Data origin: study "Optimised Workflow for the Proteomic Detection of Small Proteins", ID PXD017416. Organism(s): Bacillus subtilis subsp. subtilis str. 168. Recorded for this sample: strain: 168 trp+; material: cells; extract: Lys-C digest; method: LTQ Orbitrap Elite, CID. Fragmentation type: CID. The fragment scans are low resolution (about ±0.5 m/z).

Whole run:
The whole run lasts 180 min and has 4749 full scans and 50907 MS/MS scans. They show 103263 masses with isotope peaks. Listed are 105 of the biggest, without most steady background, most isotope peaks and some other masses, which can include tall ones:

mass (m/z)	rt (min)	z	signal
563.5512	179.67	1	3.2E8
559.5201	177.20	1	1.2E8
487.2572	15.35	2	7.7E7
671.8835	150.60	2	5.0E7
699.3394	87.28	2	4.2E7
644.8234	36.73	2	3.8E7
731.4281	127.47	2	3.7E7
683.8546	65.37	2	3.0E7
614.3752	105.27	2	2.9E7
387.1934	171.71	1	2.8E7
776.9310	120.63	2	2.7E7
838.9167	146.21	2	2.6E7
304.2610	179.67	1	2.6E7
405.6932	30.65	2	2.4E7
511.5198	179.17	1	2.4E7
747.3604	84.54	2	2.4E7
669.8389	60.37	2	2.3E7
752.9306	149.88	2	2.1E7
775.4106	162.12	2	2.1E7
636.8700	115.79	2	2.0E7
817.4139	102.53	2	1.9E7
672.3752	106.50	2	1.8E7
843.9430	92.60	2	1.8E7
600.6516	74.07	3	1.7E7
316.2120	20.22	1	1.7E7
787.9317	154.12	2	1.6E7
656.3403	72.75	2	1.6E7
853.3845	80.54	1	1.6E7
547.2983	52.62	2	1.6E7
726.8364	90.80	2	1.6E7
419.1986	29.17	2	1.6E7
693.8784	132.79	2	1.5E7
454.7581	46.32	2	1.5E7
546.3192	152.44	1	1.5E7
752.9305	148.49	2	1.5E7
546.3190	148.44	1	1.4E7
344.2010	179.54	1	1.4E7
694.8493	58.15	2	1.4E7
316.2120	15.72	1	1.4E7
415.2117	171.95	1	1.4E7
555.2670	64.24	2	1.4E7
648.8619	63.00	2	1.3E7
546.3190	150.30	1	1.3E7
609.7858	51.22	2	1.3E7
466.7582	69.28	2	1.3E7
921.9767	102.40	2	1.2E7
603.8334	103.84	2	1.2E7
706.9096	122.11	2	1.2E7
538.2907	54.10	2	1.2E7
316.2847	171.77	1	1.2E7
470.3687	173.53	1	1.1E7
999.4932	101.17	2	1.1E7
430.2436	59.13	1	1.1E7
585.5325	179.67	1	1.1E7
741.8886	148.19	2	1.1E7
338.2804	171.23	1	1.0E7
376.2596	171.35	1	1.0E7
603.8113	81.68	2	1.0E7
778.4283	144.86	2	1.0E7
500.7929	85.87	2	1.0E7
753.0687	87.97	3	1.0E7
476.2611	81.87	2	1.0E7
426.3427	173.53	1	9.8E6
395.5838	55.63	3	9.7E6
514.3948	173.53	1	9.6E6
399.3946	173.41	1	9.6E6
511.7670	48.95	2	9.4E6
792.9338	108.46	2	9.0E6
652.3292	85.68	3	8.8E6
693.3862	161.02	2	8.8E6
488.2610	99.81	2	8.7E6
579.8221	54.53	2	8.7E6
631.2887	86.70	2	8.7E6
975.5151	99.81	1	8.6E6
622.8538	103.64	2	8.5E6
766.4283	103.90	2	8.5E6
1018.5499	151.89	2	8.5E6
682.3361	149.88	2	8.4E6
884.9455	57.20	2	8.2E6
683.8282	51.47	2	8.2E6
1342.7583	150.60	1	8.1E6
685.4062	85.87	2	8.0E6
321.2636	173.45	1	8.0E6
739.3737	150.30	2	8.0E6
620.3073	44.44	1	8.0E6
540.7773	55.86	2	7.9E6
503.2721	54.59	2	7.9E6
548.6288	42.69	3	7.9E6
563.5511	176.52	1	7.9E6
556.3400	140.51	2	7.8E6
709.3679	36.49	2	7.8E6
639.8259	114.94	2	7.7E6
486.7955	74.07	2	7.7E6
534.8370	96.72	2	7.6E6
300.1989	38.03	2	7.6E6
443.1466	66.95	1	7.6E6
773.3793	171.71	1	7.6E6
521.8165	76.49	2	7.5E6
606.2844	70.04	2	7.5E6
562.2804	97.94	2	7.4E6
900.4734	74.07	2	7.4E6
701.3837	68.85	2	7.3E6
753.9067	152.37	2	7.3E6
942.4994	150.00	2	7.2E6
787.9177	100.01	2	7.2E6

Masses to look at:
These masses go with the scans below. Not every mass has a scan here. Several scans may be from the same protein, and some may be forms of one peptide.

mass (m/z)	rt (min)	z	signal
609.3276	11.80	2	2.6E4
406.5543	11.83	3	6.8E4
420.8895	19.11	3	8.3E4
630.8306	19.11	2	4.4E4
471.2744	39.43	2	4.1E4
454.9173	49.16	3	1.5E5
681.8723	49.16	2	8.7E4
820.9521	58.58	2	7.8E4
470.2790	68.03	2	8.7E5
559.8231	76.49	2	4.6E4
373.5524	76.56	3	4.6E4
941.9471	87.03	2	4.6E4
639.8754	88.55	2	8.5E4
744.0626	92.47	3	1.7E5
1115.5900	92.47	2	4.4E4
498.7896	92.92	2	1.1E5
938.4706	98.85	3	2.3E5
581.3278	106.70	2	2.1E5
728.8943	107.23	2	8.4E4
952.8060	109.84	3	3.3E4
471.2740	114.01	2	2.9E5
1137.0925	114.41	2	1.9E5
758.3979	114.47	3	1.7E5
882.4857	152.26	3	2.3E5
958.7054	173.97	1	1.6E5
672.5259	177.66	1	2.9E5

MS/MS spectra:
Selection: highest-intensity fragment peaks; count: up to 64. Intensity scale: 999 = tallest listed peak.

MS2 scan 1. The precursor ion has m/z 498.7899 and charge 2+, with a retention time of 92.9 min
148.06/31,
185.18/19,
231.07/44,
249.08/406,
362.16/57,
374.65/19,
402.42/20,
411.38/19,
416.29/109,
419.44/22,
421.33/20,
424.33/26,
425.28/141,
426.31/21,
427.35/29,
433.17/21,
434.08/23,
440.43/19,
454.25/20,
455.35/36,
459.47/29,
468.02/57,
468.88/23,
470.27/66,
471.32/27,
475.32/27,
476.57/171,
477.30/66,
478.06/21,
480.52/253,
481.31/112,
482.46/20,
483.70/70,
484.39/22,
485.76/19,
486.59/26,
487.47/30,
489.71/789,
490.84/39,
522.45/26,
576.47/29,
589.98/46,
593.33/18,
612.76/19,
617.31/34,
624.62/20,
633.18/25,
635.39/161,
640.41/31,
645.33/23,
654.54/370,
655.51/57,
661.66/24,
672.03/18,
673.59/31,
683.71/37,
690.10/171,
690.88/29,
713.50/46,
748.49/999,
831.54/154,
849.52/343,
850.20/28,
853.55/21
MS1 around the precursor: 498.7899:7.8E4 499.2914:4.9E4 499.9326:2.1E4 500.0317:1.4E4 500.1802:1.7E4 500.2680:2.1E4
Leading candidate: (+57.02)-LIHTLITE [70%]
Fragment ions: 148.06 -> y1, 231.07 -> y2-18, 249.08 -> y2, 362.16 -> y3, 416.29 -> b7-18^2, 425.28 -> b7^2, 475.32 -> y4, 489.71 -> parent-18^2, 522.45 -> b4, 576.47 -> y5, 617.31 -> b5-18, 635.39 -> b5, 713.50 -> y6, 748.49 -> b6, 831.54 -> b7-18, 849.52 -> b7

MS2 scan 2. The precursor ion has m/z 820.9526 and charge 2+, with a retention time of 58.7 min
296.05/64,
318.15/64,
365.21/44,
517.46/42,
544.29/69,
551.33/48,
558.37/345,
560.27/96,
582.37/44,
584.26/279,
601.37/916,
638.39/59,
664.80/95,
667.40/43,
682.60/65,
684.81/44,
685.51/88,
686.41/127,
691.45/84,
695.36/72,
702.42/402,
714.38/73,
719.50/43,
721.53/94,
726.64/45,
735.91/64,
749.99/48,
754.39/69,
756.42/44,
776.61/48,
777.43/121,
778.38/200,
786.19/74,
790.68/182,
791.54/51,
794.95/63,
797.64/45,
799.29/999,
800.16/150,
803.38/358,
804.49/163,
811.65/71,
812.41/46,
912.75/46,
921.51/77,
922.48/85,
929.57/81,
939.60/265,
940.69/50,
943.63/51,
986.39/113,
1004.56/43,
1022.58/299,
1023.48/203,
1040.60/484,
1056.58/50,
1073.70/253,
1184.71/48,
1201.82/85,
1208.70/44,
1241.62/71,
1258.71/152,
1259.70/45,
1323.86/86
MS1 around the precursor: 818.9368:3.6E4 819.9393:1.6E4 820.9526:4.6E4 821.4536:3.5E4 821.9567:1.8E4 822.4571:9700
Leading candidate: VAVIGQSGNLTPADK(+43.01)K [85%]; VAVIGQSGNLTPADKK(+43.01) [5%]
Fragment ions for the leading candidate: 318.15 -> y2, 365.21 -> b4-18, 551.33 -> b6-17, 584.26 -> y5-17, 601.37 -> y5, 638.39 -> b7-17, 686.41 -> y13^2, 695.36 -> b8-17, 702.42 -> y6, 735.91 -> y14^2, 921.51 -> b10-18, 922.48 -> b10-17, 929.57 -> y8, 939.60 -> b10, 940.69 -> b10 iso1, 1022.58 -> b11-18, 1023.48 -> b11-18 iso1, 1040.60 -> b11, 1056.58 -> y10-17, 1073.70 -> y10, 1184.71 -> y11-17, 1201.82 -> y11, 1208.70 -> b13, 1241.62 -> y12-17, 1258.71 -> y12, 1259.70 -> y12 iso1, 1323.86 -> b14

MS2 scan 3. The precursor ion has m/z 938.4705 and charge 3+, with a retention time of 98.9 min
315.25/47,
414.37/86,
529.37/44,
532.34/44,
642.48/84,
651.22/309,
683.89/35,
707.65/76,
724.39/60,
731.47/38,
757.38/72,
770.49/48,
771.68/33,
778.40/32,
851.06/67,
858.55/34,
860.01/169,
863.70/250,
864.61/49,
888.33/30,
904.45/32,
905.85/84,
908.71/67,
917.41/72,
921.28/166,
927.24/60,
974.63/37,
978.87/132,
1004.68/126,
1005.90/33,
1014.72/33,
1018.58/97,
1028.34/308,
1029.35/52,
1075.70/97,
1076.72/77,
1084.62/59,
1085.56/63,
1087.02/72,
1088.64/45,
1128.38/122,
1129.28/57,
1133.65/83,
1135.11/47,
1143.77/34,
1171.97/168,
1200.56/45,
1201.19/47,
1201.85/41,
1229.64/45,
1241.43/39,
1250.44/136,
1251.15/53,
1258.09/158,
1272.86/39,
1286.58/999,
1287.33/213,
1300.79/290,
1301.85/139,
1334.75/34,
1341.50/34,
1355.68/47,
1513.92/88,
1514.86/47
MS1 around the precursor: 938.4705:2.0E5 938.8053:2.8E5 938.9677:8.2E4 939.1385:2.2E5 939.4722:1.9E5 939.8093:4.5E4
Leading candidate: NQGGDSSIVDDPSKLPQAAYQIDVPAK [99%]
Fragment ions: 315.25 -> y3, 414.37 -> y4, 529.37 -> y5, 642.48 -> y6, 651.22 -> y12^2, 707.65 -> y13^2, 731.47 -> a8, 757.38 -> b15^2, 770.49 -> y7, 858.55 -> b9, 863.70 -> y16^2, 905.85 -> b18^2, 921.28 -> y17^2, 978.87 -> y18^2, 1004.68 -> y9, 1028.34 -> y19^2, 1075.70 -> y10, 1076.72 -> y10 iso1, 1084.62 -> y20^2, 1088.64 -> b11, 1128.38 -> y21^2, 1171.97 -> y22^2, 1250.44 -> b24^2, 1258.09 -> y24^2, 1286.58 -> y25^2, 1300.79 -> y12, 1301.85 -> y12 iso1, 1513.92 -> b15, 1514.86 -> b15 iso1

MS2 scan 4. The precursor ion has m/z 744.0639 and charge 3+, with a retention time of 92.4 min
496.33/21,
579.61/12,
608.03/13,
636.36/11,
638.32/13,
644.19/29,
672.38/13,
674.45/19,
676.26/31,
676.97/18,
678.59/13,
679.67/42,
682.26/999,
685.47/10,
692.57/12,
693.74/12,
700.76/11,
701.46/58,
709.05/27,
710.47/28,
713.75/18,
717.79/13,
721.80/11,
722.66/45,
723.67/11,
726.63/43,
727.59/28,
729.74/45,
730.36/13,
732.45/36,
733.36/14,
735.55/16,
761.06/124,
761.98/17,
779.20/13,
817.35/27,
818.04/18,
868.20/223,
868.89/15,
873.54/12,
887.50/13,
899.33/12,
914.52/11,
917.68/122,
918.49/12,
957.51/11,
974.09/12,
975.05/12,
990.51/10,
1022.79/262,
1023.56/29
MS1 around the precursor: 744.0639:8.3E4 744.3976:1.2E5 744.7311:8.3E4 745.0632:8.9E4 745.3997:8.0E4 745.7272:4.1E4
Leading candidate: GEPLVTLYANRENVDEVIAK [99%]
Fragment ions: 496.33 -> b5, 679.67 -> y12^2, 682.26 -> y18^3, 710.47 -> b7, 729.74 -> b13^2, 761.06 -> y13^2, 817.35 -> y14^2, 868.20 -> y15^2, 917.68 -> y16^2, 1022.79 -> y18^2

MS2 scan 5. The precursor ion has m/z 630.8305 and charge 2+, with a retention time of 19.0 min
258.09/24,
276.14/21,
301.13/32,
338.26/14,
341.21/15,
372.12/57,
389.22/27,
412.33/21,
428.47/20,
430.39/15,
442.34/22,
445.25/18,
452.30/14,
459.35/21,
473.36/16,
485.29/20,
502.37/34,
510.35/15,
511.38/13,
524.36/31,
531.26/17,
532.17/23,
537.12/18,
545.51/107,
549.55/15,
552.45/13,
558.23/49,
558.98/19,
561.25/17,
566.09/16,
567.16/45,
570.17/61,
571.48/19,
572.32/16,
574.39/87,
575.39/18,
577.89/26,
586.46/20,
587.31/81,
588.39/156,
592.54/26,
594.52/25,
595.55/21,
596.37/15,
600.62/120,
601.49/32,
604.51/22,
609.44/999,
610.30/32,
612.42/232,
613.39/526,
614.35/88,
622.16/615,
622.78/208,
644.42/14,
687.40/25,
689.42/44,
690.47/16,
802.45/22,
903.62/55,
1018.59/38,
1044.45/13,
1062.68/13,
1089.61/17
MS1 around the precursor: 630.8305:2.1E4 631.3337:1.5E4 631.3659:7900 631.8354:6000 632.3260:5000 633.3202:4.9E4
Leading candidate: K(+43.01)ADTLDEARAK [45%]; (+43.01)-KADTLDEARAK [40%]
Fragment ions for the leading candidate: 442.34 -> b4-17, 459.35 -> b4, 545.51 -> y10^2, 574.39 -> y5, 575.39 -> y5 iso1, 622.16 -> parent-18^2, 622.78 -> parent-17^2, 687.40 -> b6, 689.42 -> y6, 690.47 -> y6 iso1, 802.45 -> y7, 903.62 -> y8, 1018.59 -> y9

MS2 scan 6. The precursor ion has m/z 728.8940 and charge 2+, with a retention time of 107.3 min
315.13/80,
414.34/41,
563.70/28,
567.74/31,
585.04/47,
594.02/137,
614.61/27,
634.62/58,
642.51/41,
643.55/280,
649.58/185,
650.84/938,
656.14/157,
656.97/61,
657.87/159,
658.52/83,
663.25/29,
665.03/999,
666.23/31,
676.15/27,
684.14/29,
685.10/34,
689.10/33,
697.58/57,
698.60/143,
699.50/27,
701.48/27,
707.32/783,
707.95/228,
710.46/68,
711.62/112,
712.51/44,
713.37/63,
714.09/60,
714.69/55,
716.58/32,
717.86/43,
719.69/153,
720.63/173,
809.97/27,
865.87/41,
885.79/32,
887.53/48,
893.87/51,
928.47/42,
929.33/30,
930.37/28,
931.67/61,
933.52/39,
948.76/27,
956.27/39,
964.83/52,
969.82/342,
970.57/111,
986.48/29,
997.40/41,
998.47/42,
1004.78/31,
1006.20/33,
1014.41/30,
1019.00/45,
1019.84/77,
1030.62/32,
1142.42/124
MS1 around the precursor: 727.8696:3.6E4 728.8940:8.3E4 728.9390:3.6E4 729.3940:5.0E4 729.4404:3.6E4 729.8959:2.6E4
Against scan 3, this peptide measures about 1356.62 Da lighter. Recurring here: scan 3's y3, y4 and y12^2.
Leading candidate: (+43.01)-LPQAAYQIDVPAK [90%]
Fragment ions: 315.13 -> y3, 414.34 -> y4, 650.84 -> y12^2, 719.69 -> parent-18^2, 928.47 -> b8, 929.33 -> b8 iso1, 933.52 -> y8, 986.48 -> y9-18, 1142.42 -> b10

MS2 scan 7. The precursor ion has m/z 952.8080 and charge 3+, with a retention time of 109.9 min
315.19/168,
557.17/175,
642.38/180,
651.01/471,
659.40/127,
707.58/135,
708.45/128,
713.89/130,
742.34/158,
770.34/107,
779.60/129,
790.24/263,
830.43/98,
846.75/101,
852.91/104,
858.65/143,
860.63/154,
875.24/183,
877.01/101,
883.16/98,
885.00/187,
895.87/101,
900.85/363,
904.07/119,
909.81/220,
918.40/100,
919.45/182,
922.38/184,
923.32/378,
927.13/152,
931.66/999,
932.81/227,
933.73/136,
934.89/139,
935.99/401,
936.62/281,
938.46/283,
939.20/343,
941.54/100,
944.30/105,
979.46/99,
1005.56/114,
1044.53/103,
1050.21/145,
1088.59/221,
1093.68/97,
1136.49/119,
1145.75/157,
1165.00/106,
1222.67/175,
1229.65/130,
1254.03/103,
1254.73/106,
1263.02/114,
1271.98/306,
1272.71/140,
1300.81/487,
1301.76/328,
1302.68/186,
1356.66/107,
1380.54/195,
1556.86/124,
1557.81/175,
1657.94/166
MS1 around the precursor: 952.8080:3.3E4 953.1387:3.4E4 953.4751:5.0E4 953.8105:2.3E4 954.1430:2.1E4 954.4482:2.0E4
Leading candidate: NQGGDSSIVDDPSK(+43.01)LPQAAYQIDVPAK [40%]
Fragment ions: 315.19 -> y3, 642.38 -> y6, 651.01 -> y12^2, 707.58 -> y13^2, 742.34 -> b8-17, 770.34 -> y7 or b15-18^2, 858.65 -> b9, 885.00 -> y16^2, 927.13 -> b18^2, 1088.59 -> b11, 1165.00 -> b22^2, 1271.98 -> b24^2, 1272.71 -> b13, 1300.81 -> y12, 1301.76 -> y12 iso1, 1556.86 -> b15

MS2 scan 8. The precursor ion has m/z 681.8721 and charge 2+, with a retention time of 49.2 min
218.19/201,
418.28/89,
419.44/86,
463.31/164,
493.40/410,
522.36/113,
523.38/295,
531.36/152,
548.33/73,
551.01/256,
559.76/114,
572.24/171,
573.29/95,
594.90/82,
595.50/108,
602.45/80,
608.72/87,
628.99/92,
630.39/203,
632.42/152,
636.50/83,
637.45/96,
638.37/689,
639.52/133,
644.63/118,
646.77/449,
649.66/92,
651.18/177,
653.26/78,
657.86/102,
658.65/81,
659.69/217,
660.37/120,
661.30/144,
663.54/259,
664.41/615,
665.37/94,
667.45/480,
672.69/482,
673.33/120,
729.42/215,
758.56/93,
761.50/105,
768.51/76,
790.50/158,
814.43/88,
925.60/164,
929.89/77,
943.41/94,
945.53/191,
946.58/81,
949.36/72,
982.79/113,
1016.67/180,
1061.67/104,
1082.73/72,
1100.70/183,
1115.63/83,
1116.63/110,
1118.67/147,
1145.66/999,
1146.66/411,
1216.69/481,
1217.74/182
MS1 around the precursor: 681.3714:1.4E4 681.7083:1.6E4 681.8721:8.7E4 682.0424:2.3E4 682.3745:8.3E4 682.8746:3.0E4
Leading candidate: VYDNIRIAAEAK [99%]
Fragment ions: 218.19 -> y2, 418.28 -> y4, 493.40 -> y9^2, 551.01 -> y10^2, 602.45 -> y6, 632.42 -> y11^2, 672.69 -> parent-18^2, 758.56 -> y7, 761.50 -> b6, 945.53 -> b8, 946.58 -> b8 iso1, 1016.67 -> b9, 1082.73 -> y10-18, 1100.70 -> y10, 1145.66 -> b10, 1146.66 -> b10 iso1, 1216.69 -> b11, 1217.74 -> b11 iso1

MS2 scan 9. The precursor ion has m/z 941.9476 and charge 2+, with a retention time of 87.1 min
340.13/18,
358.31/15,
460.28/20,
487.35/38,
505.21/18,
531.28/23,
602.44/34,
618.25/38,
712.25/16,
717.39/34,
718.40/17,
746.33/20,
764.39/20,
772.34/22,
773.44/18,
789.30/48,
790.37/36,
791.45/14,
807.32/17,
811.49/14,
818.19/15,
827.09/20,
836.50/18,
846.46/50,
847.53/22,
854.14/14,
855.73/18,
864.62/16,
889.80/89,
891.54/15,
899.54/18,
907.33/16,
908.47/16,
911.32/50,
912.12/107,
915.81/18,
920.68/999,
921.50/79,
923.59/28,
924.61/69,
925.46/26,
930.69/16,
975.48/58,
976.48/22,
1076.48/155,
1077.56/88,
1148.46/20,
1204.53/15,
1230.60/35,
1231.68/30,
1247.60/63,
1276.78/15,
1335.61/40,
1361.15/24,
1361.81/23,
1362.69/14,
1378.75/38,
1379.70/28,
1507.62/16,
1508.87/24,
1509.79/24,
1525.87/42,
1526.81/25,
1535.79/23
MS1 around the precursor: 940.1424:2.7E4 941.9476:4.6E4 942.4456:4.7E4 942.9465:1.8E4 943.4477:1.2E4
Leading candidate: TGAGAFMK(+43.01)TEEDAAELAK [90%]
Fragment ions: 460.28 -> y4, 487.35 -> b6-18, 531.28 -> y5, 602.44 -> y6, 618.25 -> b7-18, 717.39 -> y7, 718.40 -> y7 iso1, 789.30 -> b8-18, 846.46 -> y8, 847.53 -> y8 iso1, 908.47 -> b9, 975.48 -> y9, 976.48 -> y9 iso1, 1076.48 -> y10, 1077.56 -> y10 iso1, 1230.60 -> y11-17, 1231.68 -> y11-17 iso1, 1247.60 -> y11, 1335.61 -> b13-17, 1378.75 -> y12, 1379.70 -> y12 iso1, 1508.87 -> y13-17, 1509.79 -> y13-17 iso1, 1525.87 -> y13, 1526.81 -> y13 iso1, 1535.79 -> b15-17

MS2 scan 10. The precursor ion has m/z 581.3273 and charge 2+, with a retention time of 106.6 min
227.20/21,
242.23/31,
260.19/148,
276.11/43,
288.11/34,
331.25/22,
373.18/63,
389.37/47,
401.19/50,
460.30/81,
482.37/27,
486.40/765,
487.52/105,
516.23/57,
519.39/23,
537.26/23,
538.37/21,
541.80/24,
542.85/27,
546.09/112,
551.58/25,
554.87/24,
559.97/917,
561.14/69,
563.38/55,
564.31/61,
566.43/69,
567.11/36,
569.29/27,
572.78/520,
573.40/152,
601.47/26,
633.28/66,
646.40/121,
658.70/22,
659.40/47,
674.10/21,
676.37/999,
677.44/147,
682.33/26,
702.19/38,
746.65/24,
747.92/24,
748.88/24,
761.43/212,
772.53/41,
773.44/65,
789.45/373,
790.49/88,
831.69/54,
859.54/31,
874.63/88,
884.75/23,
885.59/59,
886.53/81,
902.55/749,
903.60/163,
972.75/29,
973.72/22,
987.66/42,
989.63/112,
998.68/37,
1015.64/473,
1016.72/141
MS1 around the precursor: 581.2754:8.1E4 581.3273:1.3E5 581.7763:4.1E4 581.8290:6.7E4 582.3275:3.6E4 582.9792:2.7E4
Leading candidate: (+43.01)-MRMVDIIIK [65%]
Fragment ions: 242.23 -> y2-18, 260.19 -> y2, 331.25 -> b2, 486.40 -> y4, 487.52 -> y4 iso1, 572.78 -> parent-18^2, 601.47 -> y5, 659.40 -> b5-17, 676.37 -> b5, 677.44 -> b5 iso1, 761.43 -> a6, 789.45 -> b6, 790.49 -> b6 iso1, 831.69 -> y7, 885.59 -> b7-17, 902.55 -> b7, 903.60 -> b7 iso1, 998.68 -> b8-17, 1015.64 -> b8, 1016.72 -> b8 iso1

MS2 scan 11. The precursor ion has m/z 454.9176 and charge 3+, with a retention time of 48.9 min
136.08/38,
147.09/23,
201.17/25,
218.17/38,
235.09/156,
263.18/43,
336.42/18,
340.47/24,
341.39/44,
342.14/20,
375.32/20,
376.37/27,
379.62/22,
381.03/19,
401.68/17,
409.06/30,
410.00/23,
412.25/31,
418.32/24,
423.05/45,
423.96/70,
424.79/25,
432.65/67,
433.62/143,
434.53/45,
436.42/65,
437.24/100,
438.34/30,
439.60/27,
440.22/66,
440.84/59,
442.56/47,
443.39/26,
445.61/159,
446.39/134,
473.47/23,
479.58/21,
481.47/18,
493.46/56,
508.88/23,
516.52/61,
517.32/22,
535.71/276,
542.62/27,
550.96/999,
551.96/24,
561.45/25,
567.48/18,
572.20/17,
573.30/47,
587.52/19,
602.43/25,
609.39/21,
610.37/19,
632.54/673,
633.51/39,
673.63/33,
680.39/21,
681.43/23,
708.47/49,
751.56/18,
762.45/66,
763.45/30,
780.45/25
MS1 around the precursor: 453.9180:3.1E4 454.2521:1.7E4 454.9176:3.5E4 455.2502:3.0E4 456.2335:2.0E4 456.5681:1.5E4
Same neutral mass as scan 8, at another charge and at about the same time. Recurring here: that scan's y2, y4, y6, y10^2 and y11^2.
Leading candidate: VYDNIRIAAEAK [99%]
Fragment ions: 136.08 -> imm(Y), 147.09 -> y1, 218.17 -> y2, 235.09 -> a2, 263.18 -> b2, 418.32 -> y4, 550.96 -> y10^2, 602.43 -> y6, 632.54 -> y11^2

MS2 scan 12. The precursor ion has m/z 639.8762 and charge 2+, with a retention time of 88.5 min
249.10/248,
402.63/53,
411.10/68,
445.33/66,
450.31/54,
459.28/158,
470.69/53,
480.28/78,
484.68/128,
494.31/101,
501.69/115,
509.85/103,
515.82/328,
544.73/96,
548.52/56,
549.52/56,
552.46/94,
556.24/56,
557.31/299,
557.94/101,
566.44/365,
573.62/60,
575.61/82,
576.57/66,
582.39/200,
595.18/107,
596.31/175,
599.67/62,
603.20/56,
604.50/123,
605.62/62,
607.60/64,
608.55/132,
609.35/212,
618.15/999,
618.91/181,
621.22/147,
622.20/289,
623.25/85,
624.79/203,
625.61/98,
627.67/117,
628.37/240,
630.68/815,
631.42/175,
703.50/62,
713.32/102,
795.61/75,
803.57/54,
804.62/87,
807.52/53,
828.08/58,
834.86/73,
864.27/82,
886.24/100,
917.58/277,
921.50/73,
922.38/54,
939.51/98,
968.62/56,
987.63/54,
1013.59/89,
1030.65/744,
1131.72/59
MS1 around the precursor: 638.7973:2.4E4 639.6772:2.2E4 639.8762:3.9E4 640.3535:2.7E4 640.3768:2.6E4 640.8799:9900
Leading candidate: (+43.01)-APKLIHTLITE [70%]; APK(+43.01)LIHTLITE [20%]
Fragment ions for the leading candidate: 249.10 -> y2, 515.82 -> b9^2, 548.52 -> b5-18, 566.44 -> b5, 630.68 -> parent-18^2, 703.50 -> b6, 713.32 -> y6, 804.62 -> b7, 917.58 -> b8, 921.50 -> y8-18, 922.38 -> y8-18 iso1, 939.51 -> y8, 1013.59 -> b9-17, 1030.65 -> b9, 1131.72 -> b10

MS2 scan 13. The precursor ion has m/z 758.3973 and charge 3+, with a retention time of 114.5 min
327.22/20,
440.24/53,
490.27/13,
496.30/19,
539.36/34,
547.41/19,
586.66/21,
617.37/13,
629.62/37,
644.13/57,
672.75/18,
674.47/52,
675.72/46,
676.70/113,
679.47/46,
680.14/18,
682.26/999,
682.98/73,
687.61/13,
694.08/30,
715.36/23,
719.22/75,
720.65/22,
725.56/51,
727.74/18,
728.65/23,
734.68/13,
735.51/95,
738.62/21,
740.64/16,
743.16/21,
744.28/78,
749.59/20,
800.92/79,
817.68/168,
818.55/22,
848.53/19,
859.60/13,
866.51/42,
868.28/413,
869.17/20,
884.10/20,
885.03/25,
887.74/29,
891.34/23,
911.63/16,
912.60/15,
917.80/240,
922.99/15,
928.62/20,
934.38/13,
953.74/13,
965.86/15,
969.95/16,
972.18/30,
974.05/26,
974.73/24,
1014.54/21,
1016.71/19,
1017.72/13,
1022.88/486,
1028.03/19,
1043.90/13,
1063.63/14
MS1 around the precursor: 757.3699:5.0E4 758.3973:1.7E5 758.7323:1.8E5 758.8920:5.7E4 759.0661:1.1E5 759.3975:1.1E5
Compared with scan 4, the neutral mass is about 43.00 Da heavier. Recurring here: that scan's y12^2, y14^2, y15^2, y16^2, y18^2 and y18^3. Shifted by that mass: that scan's b5 to 539.36.
Leading candidate: (+43.01)-GEPLVTLYANRENVDEVIAK [85%]
Fragment ions: 440.24 -> b4, 539.36 -> b5, 629.62 -> b11^2, 674.47 -> y6, 679.47 -> y12^2, 682.26 -> y18^3, 694.08 -> b12^2, 735.51 -> b7-18, 817.68 -> y14^2, 868.28 -> y15^2, 887.74 -> y8, 917.80 -> y16^2, 972.18 -> b17^2, 974.05 -> y17^2, 1022.88 -> y18^2

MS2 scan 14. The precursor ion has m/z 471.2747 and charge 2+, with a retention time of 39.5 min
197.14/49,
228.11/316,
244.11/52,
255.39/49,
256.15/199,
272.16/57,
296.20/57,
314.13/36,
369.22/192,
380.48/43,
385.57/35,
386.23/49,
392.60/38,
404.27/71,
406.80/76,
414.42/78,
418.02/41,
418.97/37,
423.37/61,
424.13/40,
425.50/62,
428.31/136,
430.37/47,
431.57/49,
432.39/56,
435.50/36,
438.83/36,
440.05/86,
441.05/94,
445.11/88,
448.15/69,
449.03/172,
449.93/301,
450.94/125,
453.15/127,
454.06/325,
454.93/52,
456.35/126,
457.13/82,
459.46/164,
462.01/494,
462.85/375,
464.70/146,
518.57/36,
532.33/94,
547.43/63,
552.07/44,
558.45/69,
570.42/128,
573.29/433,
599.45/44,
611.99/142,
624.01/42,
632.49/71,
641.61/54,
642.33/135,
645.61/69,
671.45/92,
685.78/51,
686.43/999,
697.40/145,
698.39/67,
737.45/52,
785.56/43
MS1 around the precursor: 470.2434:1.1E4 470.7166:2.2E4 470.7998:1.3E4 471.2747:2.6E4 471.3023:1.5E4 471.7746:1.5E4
Leading candidate: IAAEAK(+43.01)APK [70%]; (+43.01)-IAAEAKAPK [10%]
Fragment ions for the leading candidate: 228.11 -> a3, 244.11 -> y2, 256.15 -> b3, 428.31 -> a5, 456.35 -> b5, 462.01 -> parent-18^2, 686.43 -> y6

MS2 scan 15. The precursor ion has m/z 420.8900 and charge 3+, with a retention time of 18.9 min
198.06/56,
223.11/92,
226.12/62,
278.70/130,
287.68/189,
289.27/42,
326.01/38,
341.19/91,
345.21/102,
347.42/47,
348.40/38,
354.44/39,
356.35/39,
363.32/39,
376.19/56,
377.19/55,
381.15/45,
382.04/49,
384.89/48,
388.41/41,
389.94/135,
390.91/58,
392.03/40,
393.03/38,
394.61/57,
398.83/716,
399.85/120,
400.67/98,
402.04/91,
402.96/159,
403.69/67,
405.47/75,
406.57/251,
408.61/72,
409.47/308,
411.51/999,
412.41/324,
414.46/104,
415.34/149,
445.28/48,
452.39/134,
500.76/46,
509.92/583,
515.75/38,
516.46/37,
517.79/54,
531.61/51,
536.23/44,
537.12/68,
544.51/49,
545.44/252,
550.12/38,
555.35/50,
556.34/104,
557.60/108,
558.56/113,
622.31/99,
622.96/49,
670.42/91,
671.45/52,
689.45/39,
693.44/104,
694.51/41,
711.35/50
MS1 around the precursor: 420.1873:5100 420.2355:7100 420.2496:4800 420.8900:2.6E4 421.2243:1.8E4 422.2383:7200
Leading candidate: (+43.01)-KADTLDEARAK [50%]; K(+43.01)ADTLDEARAK [40%]
Fragment ions for the leading candidate: 223.11 -> y4^2, 287.68 -> y5^2, 341.19 -> b3-17, 345.21 -> y6^2, 402.04 -> y7^2, 445.28 -> y4, 452.39 -> y8^2, 509.92 -> y9^2, 545.44 -> y10^2, 689.45 -> y6

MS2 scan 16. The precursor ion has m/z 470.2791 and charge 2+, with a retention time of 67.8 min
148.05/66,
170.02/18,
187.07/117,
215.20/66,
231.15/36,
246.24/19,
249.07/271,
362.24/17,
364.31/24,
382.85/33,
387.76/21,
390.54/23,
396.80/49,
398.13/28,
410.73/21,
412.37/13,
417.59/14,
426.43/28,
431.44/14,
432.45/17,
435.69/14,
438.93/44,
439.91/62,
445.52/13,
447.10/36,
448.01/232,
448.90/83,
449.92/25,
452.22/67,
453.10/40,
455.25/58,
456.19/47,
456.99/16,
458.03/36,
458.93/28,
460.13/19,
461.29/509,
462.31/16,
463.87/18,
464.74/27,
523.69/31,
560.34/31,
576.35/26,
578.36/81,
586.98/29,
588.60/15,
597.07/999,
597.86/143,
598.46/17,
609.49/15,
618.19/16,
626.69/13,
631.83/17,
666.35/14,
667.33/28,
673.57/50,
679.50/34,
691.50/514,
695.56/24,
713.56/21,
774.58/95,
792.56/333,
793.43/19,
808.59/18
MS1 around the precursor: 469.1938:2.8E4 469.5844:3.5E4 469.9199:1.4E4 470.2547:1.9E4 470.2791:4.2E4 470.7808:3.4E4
Leading candidate: LIHTLITE [95%]
Fragment ions: 148.05 -> y1, 231.15 -> y2-18, 249.07 -> y2, 364.31 -> b3, 461.29 -> parent-18^2, 560.34 -> b5-18, 576.35 -> y5, 578.36 -> b5, 691.50 -> b6, 774.58 -> b7-18, 792.56 -> b7, 793.43 -> b7 iso1

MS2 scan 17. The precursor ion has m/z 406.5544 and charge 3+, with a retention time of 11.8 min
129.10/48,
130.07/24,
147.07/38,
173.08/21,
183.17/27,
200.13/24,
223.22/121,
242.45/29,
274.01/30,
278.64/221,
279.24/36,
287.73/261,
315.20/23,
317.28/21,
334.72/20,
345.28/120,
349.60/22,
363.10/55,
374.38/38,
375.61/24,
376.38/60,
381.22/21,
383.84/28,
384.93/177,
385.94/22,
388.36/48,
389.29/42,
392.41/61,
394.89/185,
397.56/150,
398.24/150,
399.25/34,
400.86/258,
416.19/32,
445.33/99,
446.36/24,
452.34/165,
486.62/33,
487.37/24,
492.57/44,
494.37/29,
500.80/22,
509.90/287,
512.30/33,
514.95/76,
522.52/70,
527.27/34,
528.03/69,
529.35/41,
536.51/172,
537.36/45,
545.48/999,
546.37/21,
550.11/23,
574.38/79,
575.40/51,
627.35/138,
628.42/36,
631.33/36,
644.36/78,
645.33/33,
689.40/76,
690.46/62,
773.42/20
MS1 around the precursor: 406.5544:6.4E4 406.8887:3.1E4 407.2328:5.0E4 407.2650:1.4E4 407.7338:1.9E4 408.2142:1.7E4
Leading candidate: KADTLDEARAK [99%]
Fragment ions: 147.07 -> y1, 223.22 -> y4^2, 278.64 -> y5-18^2, 287.73 -> y5^2, 315.20 -> b3, 345.28 -> y6^2, 374.38 -> y3, 398.24 -> b4-18, 400.86 -> parent-18^3, 416.19 -> b4, 445.33 -> y4, 446.36 -> y4 iso1, 452.34 -> y8^2, 509.90 -> y9^2, 529.35 -> b5, 536.51 -> b10^2 or y10-18^2, 545.48 -> y10^2, 574.38 -> y5, 627.35 -> b6-17, 628.42 -> b6-17 iso1, 644.36 -> b6, 645.33 -> b6 iso1, 689.40 -> y6, 773.42 -> b7

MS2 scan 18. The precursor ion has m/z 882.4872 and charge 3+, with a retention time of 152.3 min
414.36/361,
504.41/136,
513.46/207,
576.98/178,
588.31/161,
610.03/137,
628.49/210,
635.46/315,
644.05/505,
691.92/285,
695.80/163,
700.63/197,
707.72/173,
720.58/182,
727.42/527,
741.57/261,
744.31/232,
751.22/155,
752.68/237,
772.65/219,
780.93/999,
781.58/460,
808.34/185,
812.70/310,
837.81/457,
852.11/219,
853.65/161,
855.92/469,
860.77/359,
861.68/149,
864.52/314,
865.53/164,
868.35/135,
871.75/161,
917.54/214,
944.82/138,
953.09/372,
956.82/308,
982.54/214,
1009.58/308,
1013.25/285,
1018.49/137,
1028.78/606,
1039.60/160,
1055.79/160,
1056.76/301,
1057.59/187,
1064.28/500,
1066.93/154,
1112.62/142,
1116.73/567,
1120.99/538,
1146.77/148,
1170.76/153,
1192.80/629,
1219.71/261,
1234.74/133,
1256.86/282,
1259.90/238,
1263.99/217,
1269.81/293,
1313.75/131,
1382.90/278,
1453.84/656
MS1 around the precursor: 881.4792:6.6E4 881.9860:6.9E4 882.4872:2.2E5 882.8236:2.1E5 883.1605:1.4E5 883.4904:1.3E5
Leading candidate: (+43.01)-HSTGGVGDTTTLVLAPLVAALDVPVAK [30%]
Fragment ions: 414.36 -> y4, 513.46 -> y5, 628.49 -> y6, 635.46 -> b13^2, 691.92 -> b14^2, 727.42 -> b15^2, 741.57 -> y7, 812.70 -> y8, 917.54 -> b19^2, 953.09 -> b20^2, 982.54 -> y10, 1009.58 -> b21^2, 1039.60 -> b11-18, 1116.73 -> b23^2, 1170.76 -> b12, 1192.80 -> y12, 1263.99 -> y13, 1269.81 -> b13, 1382.90 -> b14, 1453.84 -> b15

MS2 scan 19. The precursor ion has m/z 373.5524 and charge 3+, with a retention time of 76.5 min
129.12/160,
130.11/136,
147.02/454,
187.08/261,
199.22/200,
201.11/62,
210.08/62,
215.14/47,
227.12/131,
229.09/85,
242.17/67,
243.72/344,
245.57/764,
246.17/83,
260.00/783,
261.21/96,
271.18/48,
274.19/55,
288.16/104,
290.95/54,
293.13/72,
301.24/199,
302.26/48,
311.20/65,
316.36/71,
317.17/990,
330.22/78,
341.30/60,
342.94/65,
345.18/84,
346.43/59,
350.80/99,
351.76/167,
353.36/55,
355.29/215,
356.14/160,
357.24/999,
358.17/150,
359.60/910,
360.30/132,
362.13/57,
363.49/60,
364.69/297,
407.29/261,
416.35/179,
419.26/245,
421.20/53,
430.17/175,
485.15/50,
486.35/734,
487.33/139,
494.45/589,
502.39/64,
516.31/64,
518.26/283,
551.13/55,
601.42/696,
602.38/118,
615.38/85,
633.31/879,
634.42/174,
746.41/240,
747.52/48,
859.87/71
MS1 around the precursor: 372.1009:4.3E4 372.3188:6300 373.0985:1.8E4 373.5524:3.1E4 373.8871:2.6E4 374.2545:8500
Leading candidate: MRMVDIIIK [99%]
Fragment ions: 129.12 -> y1-18, 147.02 -> y1, 210.08 -> b3^2, 242.17 -> y2-18, 243.72 -> y4^2, 271.18 -> b2-17, 288.16 -> b2, 301.24 -> y5^2, 317.17 -> b5^2, 350.80 -> y6^2, 355.29 -> y3-18, 364.69 -> b6-18^2, 407.29 -> y7-18^2, 416.35 -> y7^2, 419.26 -> b3, 421.20 -> b7-18^2, 430.17 -> b7^2, 486.35 -> y4, 487.33 -> y4 iso1, 494.45 -> y8^2, 518.26 -> b4, 601.42 -> y5, 602.38 -> y5 iso1, 633.31 -> b5, 634.42 -> b5 iso1, 746.41 -> b6, 747.52 -> b6 iso1

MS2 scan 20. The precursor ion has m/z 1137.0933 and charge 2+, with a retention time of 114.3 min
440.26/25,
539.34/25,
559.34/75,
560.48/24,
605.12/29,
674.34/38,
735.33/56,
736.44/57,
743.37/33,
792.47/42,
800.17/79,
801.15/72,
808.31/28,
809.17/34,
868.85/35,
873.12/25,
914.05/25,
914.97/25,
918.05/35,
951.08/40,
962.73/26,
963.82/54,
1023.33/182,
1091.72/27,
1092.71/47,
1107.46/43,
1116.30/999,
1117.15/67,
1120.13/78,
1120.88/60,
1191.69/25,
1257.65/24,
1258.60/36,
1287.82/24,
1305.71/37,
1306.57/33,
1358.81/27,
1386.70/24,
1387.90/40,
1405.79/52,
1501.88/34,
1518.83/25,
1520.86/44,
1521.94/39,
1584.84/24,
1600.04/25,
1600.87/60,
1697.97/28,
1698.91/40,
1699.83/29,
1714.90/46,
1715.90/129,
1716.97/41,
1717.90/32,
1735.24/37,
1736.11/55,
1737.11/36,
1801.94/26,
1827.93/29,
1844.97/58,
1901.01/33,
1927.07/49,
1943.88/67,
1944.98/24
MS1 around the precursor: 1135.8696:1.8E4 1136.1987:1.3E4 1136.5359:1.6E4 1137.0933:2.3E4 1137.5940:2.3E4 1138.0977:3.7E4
Leading candidate: (+43.01)-GEPLVTLYANRENVDEVIAK [35%]
Fragment ions: 440.26 -> b4, 539.34 -> b5, 559.34 -> y5, 560.48 -> y5 iso1, 674.34 -> y6, 735.33 -> b7-18, 1257.65 -> b11, 1358.81 -> a12, 1386.70 -> b12, 1520.86 -> y13, 1521.94 -> y13 iso1, 1600.04 -> b14, 1697.97 -> b15-17, 1714.90 -> b15

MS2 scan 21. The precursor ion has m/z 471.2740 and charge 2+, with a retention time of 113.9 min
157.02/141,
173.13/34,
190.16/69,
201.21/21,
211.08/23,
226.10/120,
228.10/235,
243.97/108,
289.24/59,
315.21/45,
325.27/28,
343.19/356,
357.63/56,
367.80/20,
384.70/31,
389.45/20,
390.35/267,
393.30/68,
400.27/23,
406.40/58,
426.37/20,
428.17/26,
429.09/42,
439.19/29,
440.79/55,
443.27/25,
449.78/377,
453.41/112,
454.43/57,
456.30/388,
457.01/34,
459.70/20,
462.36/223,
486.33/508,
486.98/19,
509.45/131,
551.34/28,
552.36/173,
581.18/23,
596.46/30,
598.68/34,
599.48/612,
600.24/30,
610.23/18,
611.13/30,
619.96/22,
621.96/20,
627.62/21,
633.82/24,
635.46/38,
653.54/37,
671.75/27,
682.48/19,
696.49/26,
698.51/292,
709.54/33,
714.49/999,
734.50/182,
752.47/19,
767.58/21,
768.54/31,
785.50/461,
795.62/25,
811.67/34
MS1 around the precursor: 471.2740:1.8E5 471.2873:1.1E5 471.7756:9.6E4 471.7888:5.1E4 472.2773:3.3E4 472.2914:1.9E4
Leading candidate: (+43.01)-IAAEAKAPK [50%]
Fragment ions: 157.02 -> b1, 226.10 -> y2-18, 228.10 -> b2, 243.97 -> y2, 315.21 -> y3, 428.17 -> b4, 443.27 -> y4, 462.36 -> parent-18^2, 696.49 -> y7-18, 698.51 -> b7, 714.49 -> y7, 785.50 -> y8, 795.62 -> b8

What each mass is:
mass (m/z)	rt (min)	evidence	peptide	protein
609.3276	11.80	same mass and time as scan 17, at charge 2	KADTLDEARAK	pdp
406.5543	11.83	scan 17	KADTLDEARAK	pdp
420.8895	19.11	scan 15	(+43.01)-KADTLDEARAK (site uncertain)	pdp
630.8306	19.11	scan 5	K(+43.01)ADTLDEARAK (site uncertain)	pdp
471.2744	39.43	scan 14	IAAEAK(+43.01)APK (uncertain)	pdp, if the peptide is right
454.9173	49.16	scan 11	VYDNIRIAAEAK	pdp
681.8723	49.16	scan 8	VYDNIRIAAEAK	pdp
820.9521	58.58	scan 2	VAVIGQSGNLTPADK(+43.01)K (site uncertain)	pdp
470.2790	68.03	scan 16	LIHTLITE	pdp
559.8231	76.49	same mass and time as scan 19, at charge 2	MRMVDIIIK	pdp
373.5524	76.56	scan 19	MRMVDIIIK	pdp
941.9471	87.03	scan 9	TGAGAFMK(+43.01)TEEDAAELAK	pdp
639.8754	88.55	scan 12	(+43.01)-APKLIHTLITE (site uncertain)	pdp
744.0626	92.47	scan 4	GEPLVTLYANRENVDEVIAK	pdp
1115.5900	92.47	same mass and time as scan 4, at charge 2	GEPLVTLYANRENVDEVIAK	pdp
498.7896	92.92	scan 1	(+57.02)-LIHTLITE (uncertain)	pdp, if the peptide is right
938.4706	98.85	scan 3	NQGGDSSIVDDPSKLPQAAYQIDVPAK	pdp
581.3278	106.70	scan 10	(+43.01)-MRMVDIIIK (uncertain)	pdp, if the peptide is right
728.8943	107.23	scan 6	(+43.01)-LPQAAYQIDVPAK	pdp
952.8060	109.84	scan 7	NQGGDSSIVDDPSK(+43.01)LPQAAYQIDVPAK (only a guess)	pdp, if the peptide is right
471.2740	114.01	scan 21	(+43.01)-IAAEAKAPK (uncertain)	pdp, if the peptide is right
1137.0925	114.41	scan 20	(+43.01)-GEPLVTLYANRENVDEVIAK (only a guess)	pdp, if the peptide is right
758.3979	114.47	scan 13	(+43.01)-GEPLVTLYANRENVDEVIAK	pdp
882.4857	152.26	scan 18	(+43.01)-HSTGGVGDTTTLVLAPLVAALDVPVAK (only a guess)	pdp, if the peptide is right
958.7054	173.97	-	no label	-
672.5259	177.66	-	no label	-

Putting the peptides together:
- Scans 2, 3, 4, 5, 6, 8, 9, 11, 12, 13, 15, 16, 17 and 19: 10 peptides of Pyrimidine-nucleoside phosphorylase (pdp, P39142). These scans cover residues 1-9, 148-163, 202-219, 285-295, 315-341 and 391-433 of its 433 residues. Scans 1, 7, 10, 14, 18, 20 and 21 may belong here too.